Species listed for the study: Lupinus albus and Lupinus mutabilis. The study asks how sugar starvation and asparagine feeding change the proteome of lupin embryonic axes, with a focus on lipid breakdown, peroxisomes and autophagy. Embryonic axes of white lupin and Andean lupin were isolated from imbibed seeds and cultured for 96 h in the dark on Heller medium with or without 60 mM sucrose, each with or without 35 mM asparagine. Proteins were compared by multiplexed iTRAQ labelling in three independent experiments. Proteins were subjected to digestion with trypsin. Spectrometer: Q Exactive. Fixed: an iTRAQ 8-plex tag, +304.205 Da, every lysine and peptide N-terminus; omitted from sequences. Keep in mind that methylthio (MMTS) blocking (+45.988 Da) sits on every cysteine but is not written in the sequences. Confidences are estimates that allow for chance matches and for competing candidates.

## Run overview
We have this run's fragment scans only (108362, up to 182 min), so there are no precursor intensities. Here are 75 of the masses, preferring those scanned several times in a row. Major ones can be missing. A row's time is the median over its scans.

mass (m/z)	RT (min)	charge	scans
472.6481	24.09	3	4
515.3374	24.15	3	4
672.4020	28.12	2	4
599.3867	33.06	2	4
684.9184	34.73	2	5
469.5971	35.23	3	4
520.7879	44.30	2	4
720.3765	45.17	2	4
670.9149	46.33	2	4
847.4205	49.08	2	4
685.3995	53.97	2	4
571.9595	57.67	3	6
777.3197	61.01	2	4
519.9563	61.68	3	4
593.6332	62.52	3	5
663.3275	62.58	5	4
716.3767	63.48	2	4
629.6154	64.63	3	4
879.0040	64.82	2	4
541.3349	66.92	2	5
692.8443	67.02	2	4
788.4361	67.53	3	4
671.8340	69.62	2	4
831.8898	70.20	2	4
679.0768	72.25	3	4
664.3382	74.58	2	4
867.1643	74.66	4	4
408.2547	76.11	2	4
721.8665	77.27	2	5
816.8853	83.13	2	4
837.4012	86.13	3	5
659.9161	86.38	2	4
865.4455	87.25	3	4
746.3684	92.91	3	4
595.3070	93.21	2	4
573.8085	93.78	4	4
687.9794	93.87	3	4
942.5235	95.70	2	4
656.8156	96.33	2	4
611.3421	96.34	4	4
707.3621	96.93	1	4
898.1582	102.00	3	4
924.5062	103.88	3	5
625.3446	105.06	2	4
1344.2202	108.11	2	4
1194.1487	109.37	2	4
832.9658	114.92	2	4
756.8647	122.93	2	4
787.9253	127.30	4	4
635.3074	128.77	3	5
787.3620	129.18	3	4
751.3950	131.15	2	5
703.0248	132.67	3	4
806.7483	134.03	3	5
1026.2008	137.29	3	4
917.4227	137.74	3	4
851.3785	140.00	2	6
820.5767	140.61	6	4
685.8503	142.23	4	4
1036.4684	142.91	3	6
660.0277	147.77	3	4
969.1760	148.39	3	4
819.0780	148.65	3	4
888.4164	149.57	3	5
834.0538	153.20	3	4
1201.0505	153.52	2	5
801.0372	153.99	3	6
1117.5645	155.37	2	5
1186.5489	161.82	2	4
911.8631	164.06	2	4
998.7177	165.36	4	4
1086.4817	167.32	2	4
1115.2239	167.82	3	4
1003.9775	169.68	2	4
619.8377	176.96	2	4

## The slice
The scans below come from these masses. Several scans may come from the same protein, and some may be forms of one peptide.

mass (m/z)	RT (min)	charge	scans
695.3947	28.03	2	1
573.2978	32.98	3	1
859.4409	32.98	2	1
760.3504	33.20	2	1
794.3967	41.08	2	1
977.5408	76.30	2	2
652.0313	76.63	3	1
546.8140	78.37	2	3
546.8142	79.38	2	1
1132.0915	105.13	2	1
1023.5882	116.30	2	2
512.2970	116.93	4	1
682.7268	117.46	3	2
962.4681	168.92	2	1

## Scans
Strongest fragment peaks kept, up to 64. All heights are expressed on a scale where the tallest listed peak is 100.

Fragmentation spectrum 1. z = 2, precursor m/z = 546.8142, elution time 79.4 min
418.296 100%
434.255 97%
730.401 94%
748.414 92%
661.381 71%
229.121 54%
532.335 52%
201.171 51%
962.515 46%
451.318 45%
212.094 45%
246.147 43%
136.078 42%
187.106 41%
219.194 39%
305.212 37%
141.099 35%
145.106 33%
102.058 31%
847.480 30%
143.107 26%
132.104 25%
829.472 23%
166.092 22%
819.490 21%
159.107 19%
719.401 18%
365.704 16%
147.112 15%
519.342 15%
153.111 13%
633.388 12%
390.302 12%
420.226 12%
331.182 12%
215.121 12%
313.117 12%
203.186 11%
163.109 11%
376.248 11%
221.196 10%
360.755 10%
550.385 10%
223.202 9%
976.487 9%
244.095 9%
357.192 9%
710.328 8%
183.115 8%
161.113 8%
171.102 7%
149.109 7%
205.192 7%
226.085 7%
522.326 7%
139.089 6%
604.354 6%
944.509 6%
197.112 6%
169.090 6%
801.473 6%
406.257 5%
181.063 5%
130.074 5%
Call: LNESVNI
Chance of being right: 0.98
Fragment annotation: 246.147 (y(2)+); 418.296 (b(1)+); 532.335 (b(2)+); 661.381 (b(3)+); 748.414 (b(4)+); 847.480 (b(5)+); 229.121 (y(2)-NH3+); 730.401 (b(4)-H2O+); 829.472 (b(5)-H2O+); 390.302 (a(1)+); 633.388 (a(3)+); 819.490 (a(5)+); 305.212 (whole tag)

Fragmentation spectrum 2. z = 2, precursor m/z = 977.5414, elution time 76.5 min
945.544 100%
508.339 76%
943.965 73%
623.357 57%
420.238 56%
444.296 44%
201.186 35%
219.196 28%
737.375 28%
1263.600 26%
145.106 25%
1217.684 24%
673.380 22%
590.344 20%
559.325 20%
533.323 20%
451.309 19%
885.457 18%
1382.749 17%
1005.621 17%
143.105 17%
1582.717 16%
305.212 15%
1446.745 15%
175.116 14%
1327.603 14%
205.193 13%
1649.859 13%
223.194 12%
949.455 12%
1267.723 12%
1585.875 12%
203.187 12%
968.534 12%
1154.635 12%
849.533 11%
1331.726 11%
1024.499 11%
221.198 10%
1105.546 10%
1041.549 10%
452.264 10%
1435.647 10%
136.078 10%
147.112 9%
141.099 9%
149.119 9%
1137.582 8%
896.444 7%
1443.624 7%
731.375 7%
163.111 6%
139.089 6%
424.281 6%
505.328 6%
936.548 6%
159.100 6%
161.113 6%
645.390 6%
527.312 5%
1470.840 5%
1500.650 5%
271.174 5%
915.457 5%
Call: DLGM[+15.9949]PDGVLIN[+0.9840]GK
Chance of being right: 0.99
Fragment annotation: 508.339 (y(2)+); 849.533 (y(5)+); 1005.621 (y(7)+); 420.238 (b(1)+); 533.323 (b(2)+); 590.344 (b(3)+); 737.375 (b(4)+); 949.455 (b(6)+); 1105.546 (b(8)+); 1331.726 (b(10)+); 1446.745 (b(11)+); 1470.840 (y(12)-CH4SO+); 673.380 (b(4)-CH4SO+); 885.457 (b(6)-CH4SO+); 1041.549 (b(8)-CH4SO+); 1154.635 (b(9)-CH4SO+); 1267.723 (b(10)-CH4SO+); 1382.749 (b(11)-CH4SO+); 505.328 (a(2)+); 945.544 (prec-CH4SO++); 968.534 (prec-H2O++); 305.212 (whole tag)

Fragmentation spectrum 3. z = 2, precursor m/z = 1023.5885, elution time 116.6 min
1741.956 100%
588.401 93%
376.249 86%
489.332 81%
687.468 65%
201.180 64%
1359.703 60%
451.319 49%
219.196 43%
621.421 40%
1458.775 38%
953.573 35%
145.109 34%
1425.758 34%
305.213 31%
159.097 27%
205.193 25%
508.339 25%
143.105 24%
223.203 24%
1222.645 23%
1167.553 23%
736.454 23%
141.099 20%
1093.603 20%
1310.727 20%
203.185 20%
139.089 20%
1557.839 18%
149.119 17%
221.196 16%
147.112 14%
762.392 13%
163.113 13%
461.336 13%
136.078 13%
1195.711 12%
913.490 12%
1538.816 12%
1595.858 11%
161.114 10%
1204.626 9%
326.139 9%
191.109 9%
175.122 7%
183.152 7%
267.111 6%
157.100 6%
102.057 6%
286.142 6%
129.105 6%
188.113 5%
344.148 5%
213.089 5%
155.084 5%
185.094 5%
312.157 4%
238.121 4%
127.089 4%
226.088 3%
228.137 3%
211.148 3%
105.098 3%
Call: ALVVHELEDDLGK
Chance of being right: 0.99
Fragment annotation: 451.319 (y(1)+); 508.339 (y(2)+); 621.421 (y(3)+); 736.454 (y(4)+); 1093.603 (y(7)+); 1222.645 (y(8)+); 1359.703 (y(9)+); 1458.775 (y(10)+); 1557.839 (y(11)+); 376.249 (b(1)+); 489.332 (b(2)+); 588.401 (b(3)+); 687.468 (b(4)+); 953.573 (b(6)+); 1310.727 (b(9)+); 1425.758 (b(10)+); 1595.858 (b(12)+); 1204.626 (y(8)-H2O+); 461.336 (a(2)+); 305.213 (whole tag)

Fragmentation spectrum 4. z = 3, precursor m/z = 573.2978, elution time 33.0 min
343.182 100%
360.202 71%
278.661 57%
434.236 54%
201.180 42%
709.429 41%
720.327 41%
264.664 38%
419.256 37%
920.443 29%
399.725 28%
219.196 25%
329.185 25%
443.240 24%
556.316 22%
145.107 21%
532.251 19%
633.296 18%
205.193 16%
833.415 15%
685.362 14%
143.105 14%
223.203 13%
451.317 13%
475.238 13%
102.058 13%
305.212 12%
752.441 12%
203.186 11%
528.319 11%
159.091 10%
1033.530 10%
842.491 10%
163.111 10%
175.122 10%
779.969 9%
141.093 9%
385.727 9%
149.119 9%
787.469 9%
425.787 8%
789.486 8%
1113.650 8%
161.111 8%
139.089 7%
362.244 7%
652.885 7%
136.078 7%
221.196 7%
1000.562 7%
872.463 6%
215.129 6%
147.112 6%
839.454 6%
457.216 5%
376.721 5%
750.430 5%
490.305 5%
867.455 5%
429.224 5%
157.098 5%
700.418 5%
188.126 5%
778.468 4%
Call: GGHELSLSTGN[+0.9840]AGGR
Chance of being right: 0.98
Fragment annotation: 175.122 (y(1)+); 360.202 (y(4)+); 532.251 (y(6)+); 633.296 (y(7)+); 720.327 (y(8)+); 833.415 (y(9)+); 920.443 (y(10)+); 1033.530 (y(11)+); 419.256 (b(2)+); 556.316 (b(3)+); 278.661 (b(3)++); 685.362 (b(4)+); 343.182 (b(4)++); 399.725 (b(5)++); 443.240 (b(6)++); 867.455 (b(6)-H2O+); 434.236 (b(6)-H2O++); 528.319 (a(3)+); 305.212 (whole tag)

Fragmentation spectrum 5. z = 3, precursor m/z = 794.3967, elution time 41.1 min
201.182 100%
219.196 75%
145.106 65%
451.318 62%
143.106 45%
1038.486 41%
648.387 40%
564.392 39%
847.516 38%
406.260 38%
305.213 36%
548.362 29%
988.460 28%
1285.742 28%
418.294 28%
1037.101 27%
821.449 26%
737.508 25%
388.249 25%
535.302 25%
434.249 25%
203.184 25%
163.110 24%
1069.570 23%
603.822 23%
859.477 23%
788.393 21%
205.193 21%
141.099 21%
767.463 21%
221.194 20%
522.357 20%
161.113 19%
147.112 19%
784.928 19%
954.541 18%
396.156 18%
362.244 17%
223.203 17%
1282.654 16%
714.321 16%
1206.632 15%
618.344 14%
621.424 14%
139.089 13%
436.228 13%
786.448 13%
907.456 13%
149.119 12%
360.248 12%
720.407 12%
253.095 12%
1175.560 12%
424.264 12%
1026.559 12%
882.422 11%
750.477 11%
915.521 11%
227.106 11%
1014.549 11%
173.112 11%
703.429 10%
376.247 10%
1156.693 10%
Call: TPDMSAMHHDTSSDLK
Chance of being right: 0.99
Fragment annotation: 451.318 (y(1)+); 564.392 (y(2)+); 954.541 (y(6)+); 1069.570 (y(7)+); 1206.632 (y(8)+); 603.822 (y(8)++); 882.422 (y(13)++); 988.460 (y(15)++); 406.260 (b(1)+); 618.344 (b(3)+); 907.456 (b(6)+); 1038.486 (b(7)+); 1175.560 (b(8)+); 714.321 (b(10)++); 788.393 (prec-H2O+++); 305.213 (whole tag)

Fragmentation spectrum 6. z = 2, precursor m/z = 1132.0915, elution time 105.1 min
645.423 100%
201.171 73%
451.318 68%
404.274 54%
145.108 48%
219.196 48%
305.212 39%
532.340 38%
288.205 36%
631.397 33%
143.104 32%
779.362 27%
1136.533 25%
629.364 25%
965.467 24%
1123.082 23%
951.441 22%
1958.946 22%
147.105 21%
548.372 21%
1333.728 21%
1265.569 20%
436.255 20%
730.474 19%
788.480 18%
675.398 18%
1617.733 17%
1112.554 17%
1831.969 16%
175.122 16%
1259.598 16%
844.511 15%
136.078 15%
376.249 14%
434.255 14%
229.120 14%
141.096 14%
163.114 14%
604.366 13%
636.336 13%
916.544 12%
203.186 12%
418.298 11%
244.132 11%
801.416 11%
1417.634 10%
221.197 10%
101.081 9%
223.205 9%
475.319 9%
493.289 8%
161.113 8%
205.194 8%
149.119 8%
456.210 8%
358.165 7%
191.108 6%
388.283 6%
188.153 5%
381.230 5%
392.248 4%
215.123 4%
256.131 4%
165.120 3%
Call: MAEEADFFGDTVPPK with an M+1 precursor
Chance of being right: 0.99
Fragment annotation: 451.318 (y(1)+); 548.372 (y(2)+); 645.423 (y(3)+); 436.255 (b(1)+); 636.336 (b(3)+); 951.441 (b(6)+); 1417.634 (b(10)+); 1617.733 (b(12)+); 1123.082 (prec-NH3++); 305.212 (whole tag)

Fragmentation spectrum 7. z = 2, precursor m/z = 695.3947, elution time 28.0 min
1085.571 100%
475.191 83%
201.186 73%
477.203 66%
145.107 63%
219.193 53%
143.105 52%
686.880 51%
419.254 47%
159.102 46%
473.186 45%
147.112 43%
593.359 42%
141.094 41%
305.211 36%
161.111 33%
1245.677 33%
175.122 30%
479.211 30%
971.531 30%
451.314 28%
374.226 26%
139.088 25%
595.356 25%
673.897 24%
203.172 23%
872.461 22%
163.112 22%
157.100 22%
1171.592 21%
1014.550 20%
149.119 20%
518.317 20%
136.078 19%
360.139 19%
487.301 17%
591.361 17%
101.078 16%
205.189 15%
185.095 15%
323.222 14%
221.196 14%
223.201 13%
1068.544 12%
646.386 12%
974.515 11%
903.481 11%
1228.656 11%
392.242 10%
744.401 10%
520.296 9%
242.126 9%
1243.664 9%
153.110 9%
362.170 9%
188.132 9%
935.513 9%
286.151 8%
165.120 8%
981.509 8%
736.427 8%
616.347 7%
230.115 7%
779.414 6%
Call: NVQQEAIQR
Chance of being right: 0.99
Fragment annotation: 175.122 (y(1)+); 487.301 (y(4)+); 616.347 (y(5)+); 744.401 (y(6)+); 872.461 (y(7)+); 971.531 (y(8)+); 419.254 (b(1)+); 518.317 (b(2)+); 646.386 (b(3)+); 903.481 (b(5)+); 974.515 (b(6)+); 286.151 (y(2)-NH3+); 686.880 (prec-NH3++); 305.211 (whole tag)

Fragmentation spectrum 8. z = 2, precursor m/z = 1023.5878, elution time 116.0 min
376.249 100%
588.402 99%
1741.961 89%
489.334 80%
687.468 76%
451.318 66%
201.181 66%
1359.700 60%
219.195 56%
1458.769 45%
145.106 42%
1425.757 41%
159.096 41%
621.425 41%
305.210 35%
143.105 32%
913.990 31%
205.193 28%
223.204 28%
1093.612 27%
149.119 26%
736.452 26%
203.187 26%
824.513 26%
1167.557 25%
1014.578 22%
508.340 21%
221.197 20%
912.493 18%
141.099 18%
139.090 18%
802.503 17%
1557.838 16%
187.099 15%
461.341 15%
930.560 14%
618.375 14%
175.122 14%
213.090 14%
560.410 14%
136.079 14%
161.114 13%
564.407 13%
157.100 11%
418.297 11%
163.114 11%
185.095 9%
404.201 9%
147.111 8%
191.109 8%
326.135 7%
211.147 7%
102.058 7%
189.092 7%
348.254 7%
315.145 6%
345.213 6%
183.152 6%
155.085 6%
Same precursor as scan 3. Shared peaks include that scan's y(1)+, y(2)+, y(3)+, y(4)+, y(7)+, y(9)+, y(10)+ and y(11)+.
Call: ALVVHELEDDLGK
Chance of being right: 0.99
Fragment annotation: 451.318 (y(1)+); 508.340 (y(2)+); 621.425 (y(3)+); 736.452 (y(4)+); 1093.612 (y(7)+); 1359.700 (y(9)+); 1458.769 (y(10)+); 1557.838 (y(11)+); 376.249 (b(1)+); 489.334 (b(2)+); 588.402 (b(3)+); 687.468 (b(4)+); 1425.757 (b(10)+); 348.254 (a(1)+); 461.341 (a(2)+); 560.410 (a(3)+); 1014.578 (prec-H2O++); 305.210 (whole tag)

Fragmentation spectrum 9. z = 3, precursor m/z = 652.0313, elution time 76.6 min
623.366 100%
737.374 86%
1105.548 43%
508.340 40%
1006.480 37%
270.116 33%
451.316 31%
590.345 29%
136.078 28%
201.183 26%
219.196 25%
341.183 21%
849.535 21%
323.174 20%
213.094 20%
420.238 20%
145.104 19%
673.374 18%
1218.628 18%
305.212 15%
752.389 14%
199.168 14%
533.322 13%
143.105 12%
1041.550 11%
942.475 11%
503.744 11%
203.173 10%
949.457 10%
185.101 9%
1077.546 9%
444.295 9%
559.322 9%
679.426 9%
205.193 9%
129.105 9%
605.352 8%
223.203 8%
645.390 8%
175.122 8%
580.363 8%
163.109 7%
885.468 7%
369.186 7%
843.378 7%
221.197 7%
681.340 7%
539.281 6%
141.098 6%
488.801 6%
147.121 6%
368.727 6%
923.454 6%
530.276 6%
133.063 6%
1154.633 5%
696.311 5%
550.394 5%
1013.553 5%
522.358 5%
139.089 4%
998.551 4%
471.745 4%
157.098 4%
The same neutral mass as scan 2, in a different charge state and at about the same time. The peaks in common include that scan's b(1)+, b(2)+, b(3)+, b(4)+, b(6)+, b(8)+, y(2)+ and y(5)+.
Call: DLGM[+15.9949]PDGVLIN[+0.9840]GK
Chance of being right: 0.99
Fragment annotation: 451.316 (y(1)+); 508.340 (y(2)+); 623.366 (y(3)+); 368.727 (y(4)++); 849.535 (y(5)+); 420.238 (b(1)+); 533.322 (b(2)+); 590.345 (b(3)+); 737.374 (b(4)+); 949.457 (b(6)+); 1006.480 (b(7)+); 1105.548 (b(8)+); 1218.628 (b(9)+); 605.352 (y(3)-H2O+); 942.475 (b(7)-CH4SO+); 1041.550 (b(8)-CH4SO+); 1154.633 (b(9)-CH4SO+); 1077.546 (a(8)+); 157.098 (int GV); 305.212 (whole tag)

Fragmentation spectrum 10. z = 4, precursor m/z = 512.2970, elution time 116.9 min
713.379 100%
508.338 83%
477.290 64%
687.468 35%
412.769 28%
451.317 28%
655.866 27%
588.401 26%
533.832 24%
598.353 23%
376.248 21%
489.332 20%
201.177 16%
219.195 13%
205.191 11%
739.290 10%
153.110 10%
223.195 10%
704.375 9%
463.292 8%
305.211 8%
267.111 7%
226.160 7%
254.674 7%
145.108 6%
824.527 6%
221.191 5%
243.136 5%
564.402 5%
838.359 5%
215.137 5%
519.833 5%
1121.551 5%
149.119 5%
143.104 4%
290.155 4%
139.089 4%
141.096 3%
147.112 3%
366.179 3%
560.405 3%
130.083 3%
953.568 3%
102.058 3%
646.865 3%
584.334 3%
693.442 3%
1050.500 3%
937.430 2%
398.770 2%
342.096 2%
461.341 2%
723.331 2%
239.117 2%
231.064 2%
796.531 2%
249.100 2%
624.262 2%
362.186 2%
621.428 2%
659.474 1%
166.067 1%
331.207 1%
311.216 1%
The same neutral mass as scan 8, at another charge. Recurring here: scan 8's b(1)+, b(2)+, b(3)+, b(4)+, y(1)+, y(2)+ and y(3)+.
Call: ALVVHELEDDLGK
Chance of being right: 0.99
Fragment annotation: 451.317 (y(1)+); 226.160 (y(1)++); 508.338 (y(2)+); 254.674 (y(2)++); 621.428 (y(3)+); 311.216 (y(3)++); 376.248 (b(1)+); 489.332 (b(2)+); 588.401 (b(3)+); 687.468 (b(4)+); 824.527 (b(5)+); 412.769 (b(5)++); 953.568 (b(6)+); 477.290 (b(6)++); 533.832 (b(7)++); 598.353 (b(8)++); 655.866 (b(9)++); 713.379 (b(10)++); 646.865 (b(9)-H2O++); 704.375 (b(10)-H2O++); 461.341 (a(2)+); 560.405 (a(3)+); 659.474 (a(4)+); 796.531 (a(5)+); 249.100 (int HE-H2O); 267.111 (int HE); 366.179 (int VHE); 305.211 (whole tag)

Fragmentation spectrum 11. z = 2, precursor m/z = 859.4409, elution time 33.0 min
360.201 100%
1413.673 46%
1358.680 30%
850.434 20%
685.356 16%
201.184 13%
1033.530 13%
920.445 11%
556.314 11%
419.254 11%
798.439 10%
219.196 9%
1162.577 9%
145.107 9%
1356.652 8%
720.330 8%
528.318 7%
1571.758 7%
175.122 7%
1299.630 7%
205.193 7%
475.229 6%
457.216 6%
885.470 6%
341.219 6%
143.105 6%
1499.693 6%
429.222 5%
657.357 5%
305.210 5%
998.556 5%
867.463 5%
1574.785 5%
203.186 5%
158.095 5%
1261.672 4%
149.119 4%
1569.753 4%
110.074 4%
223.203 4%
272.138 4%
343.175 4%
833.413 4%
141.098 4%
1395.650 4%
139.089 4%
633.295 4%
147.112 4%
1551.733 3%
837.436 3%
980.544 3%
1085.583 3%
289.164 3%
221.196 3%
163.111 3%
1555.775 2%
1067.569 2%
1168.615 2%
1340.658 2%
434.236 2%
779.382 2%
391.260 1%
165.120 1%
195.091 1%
The same neutral mass as scan 4, at another charge and at about the same time. The peaks in common include that scan's b(4)+, y(1)+, y(4)+, y(7)+, y(8)+, y(9)+, y(10)+ and y(11)+.
Call: GGHELSLSTGN[+0.9840]AGGR
Chance of being right: 0.99
Fragment annotation: 175.122 (y(1)+); 289.164 (y(3)+); 360.201 (y(4)+); 475.229 (y(5)+); 633.295 (y(7)+); 720.330 (y(8)+); 833.413 (y(9)+); 920.445 (y(10)+); 1033.530 (y(11)+); 1162.577 (y(12)+); 1299.630 (y(13)+); 1356.652 (y(14)+); 419.254 (b(2)+); 556.314 (b(3)+); 685.356 (b(4)+); 798.439 (b(5)+); 885.470 (b(6)+); 998.556 (b(7)+); 1085.583 (b(8)+); 1358.680 (b(11)+); 158.095 (y(1)-NH3+); 272.138 (y(3)-NH3+); 343.175 (y(4)-NH3+); 867.463 (b(6)-H2O+); 980.544 (b(7)-H2O+); 1067.569 (b(8)-H2O+); 1168.615 (b(9)-H2O+); 1340.658 (b(11)-H2O+); 391.260 (a(2)+); 528.318 (a(3)+); 850.434 (prec-H2O++); 110.074 (immonium H); 305.210 (whole tag)

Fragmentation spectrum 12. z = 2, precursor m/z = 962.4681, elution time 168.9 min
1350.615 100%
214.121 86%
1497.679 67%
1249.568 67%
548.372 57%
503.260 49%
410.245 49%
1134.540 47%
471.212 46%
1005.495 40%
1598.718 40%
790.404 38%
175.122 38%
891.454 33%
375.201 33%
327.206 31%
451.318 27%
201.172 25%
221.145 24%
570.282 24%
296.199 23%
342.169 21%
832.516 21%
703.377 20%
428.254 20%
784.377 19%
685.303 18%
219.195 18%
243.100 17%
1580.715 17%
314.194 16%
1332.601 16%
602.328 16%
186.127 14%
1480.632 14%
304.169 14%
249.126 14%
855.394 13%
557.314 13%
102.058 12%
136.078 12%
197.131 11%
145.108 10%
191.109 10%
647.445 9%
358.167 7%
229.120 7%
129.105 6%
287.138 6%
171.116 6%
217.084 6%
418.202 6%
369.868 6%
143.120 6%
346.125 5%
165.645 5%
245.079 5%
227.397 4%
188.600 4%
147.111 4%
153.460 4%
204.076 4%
Call: no peptide assigned

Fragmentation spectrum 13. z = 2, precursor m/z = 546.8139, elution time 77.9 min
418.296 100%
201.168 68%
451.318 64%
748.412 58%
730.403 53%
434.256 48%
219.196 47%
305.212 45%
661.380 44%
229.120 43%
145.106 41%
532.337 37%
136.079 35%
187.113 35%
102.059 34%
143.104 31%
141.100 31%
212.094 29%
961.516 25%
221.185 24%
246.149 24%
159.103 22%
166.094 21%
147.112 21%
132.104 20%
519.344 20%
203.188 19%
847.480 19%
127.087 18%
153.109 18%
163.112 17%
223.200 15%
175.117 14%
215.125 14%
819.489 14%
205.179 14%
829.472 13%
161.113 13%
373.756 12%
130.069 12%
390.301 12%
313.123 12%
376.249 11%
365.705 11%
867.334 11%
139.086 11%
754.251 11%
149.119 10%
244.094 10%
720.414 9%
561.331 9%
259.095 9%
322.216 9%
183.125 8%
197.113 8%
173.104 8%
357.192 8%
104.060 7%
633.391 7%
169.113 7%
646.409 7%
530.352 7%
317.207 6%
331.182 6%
The same precursor as scan 1, but 2 min earlier. The peaks in common include scan 1's b(1)+, b(2)+, b(3)+, b(4)+ and b(5)+.
Call: LNESVNI
Chance of being right: 0.98
Fragment annotation: 132.104 (y(1)+); 418.296 (b(1)+); 532.337 (b(2)+); 661.380 (b(3)+); 748.412 (b(4)+); 847.480 (b(5)+); 961.516 (b(6)+); 229.120 (y(2)-NH3+); 730.403 (b(4)-H2O+); 829.472 (b(5)-H2O+); 390.301 (a(1)+); 633.391 (a(3)+); 720.414 (a(4)+); 819.489 (a(5)+); 305.212 (whole tag)

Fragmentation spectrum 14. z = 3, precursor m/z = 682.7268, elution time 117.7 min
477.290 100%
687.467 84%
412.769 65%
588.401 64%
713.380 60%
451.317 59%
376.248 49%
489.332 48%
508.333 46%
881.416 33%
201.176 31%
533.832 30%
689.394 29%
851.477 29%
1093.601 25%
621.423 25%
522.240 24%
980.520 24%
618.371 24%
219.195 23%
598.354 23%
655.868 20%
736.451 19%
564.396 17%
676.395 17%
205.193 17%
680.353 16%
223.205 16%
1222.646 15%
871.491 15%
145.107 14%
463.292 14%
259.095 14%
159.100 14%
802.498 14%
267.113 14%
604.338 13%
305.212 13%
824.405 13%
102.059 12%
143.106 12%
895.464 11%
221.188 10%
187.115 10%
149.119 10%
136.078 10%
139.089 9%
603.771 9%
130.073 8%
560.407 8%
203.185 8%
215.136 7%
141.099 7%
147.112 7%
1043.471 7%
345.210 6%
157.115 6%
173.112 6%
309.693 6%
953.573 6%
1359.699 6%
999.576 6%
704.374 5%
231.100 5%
The same neutral mass as scan 10, at another charge. The peaks in common include scan 10's b(6)++, b(7)++, b(8)++, b(9)++, b(10)++, y(1)+, y(2)+ and y(3)+.
Call: ALVVHELEDDLGK
Chance of being right: 0.99
Fragment annotation: 451.317 (y(1)+); 508.333 (y(2)+); 621.423 (y(3)+); 736.451 (y(4)+); 851.477 (y(5)+); 980.520 (y(6)+); 1093.601 (y(7)+); 1222.646 (y(8)+); 1359.699 (y(9)+); 680.353 (y(9)++); 376.248 (b(1)+); 489.332 (b(2)+); 588.401 (b(3)+); 687.467 (b(4)+); 412.769 (b(5)++); 953.573 (b(6)+); 477.290 (b(6)++); 533.832 (b(7)++); 598.354 (b(8)++); 655.868 (b(9)++); 713.380 (b(10)++); 704.374 (b(10)-H2O++); 560.407 (a(3)+); 305.212 (whole tag)

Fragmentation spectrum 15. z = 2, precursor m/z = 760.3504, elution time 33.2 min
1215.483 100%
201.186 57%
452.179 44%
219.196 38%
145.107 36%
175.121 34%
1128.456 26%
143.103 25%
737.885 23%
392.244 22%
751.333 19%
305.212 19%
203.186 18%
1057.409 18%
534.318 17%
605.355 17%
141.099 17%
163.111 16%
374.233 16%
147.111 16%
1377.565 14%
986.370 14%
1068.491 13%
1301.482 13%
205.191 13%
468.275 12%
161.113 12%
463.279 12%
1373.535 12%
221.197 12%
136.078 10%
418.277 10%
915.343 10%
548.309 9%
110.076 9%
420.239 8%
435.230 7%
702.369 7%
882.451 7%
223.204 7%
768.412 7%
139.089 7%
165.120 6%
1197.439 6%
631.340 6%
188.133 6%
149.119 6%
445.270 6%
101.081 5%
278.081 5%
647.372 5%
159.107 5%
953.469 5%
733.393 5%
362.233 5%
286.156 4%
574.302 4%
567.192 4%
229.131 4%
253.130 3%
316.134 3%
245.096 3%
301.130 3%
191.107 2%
Call: SAAAYNADCQR
Chance of being right: 0.99
Fragment annotation: 175.121 (y(1)+); 452.179 (y(3)+); 567.192 (y(4)+); 915.343 (y(7)+); 986.370 (y(8)+); 1057.409 (y(9)+); 1128.456 (y(10)+); 392.244 (b(1)+); 463.279 (b(2)+); 534.318 (b(3)+); 605.355 (b(4)+); 768.412 (b(5)+); 882.451 (b(6)+); 286.156 (y(2)-NH3+); 445.270 (b(2)-H2O+); 751.333 (prec-H2O++); 136.078 (immonium Y); 305.212 (whole tag)

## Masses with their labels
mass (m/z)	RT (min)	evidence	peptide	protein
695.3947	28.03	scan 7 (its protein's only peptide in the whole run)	NVQQEAIQR	Coiled-coil domain-containing protein 47 (A0AAV1WKL8) (rests on one peptide)
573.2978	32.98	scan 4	GGHELSLSTGN[+0.9840]AGGR	Superoxide dismutase [Cu-Zn] (A0A6A4QRQ2)
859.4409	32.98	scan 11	GGHELSLSTGN[+0.9840]AGGR	Superoxide dismutase [Cu-Zn] (A0A6A4QRQ2)
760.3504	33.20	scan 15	SAAAYNADCQR	Putative Seed maturation protein (A0A6A5N0Z0)
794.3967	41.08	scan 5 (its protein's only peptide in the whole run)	TPDMSAMHHDTSSDLK	Phosphotransferase (A0A6A4PFV6) (rests on one peptide)
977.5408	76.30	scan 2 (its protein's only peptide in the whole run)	DLGM[+15.9949]PDGVLIN[+0.9840]GK	Putative L-ascorbate oxidase (A0A6A4QJ57) (rests on one peptide)
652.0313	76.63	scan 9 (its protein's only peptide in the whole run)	DLGM[+15.9949]PDGVLIN[+0.9840]GK	Putative L-ascorbate oxidase (A0A6A4QJ57) (rests on one peptide)
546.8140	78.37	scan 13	LNESVNI	Putative Seed maturation protein (A0A6A5N0Z0)
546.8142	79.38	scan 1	LNESVNI	Putative Seed maturation protein (A0A6A5N0Z0)
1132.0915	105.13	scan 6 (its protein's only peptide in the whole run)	MAEEADFFGDTVPPK with an M+1 precursor	Phosphotransferase (A0A6A4PFV6) (rests on one peptide)
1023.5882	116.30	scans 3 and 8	ALVVHELEDDLGK	Superoxide dismutase [Cu-Zn] (A0A6A4QRQ2)
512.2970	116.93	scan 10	ALVVHELEDDLGK	Superoxide dismutase [Cu-Zn] (A0A6A4QRQ2)
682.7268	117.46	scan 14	ALVVHELEDDLGK	Superoxide dismutase [Cu-Zn] (A0A6A4QRQ2)
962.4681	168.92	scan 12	unknown	-

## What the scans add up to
- Scans 1, 13 and 15: 2 peptides of Putative Seed maturation protein (Lalb_Chr06g0160651, A0A6A5N0Z0, Lupinus albus). These scans cover residues 181-191 and 251-257 of its 257 residues.
- Scans 3, 4, 8, 10, 11 and 14: 2 peptides of Superoxide dismutase [Cu-Zn] (Lalb_Chr03g0027701, A0A6A4QRQ2, Lupinus albus). These scans cover residues 172-199 of its 210 residues.
- Scans 5 and 6: 2 peptides of Phosphotransferase (Lalb_Chr14g0371901, A0A6A4PFV6, Lupinus albus). These scans cover residues 334-348 and 357-372 of its 498 residues.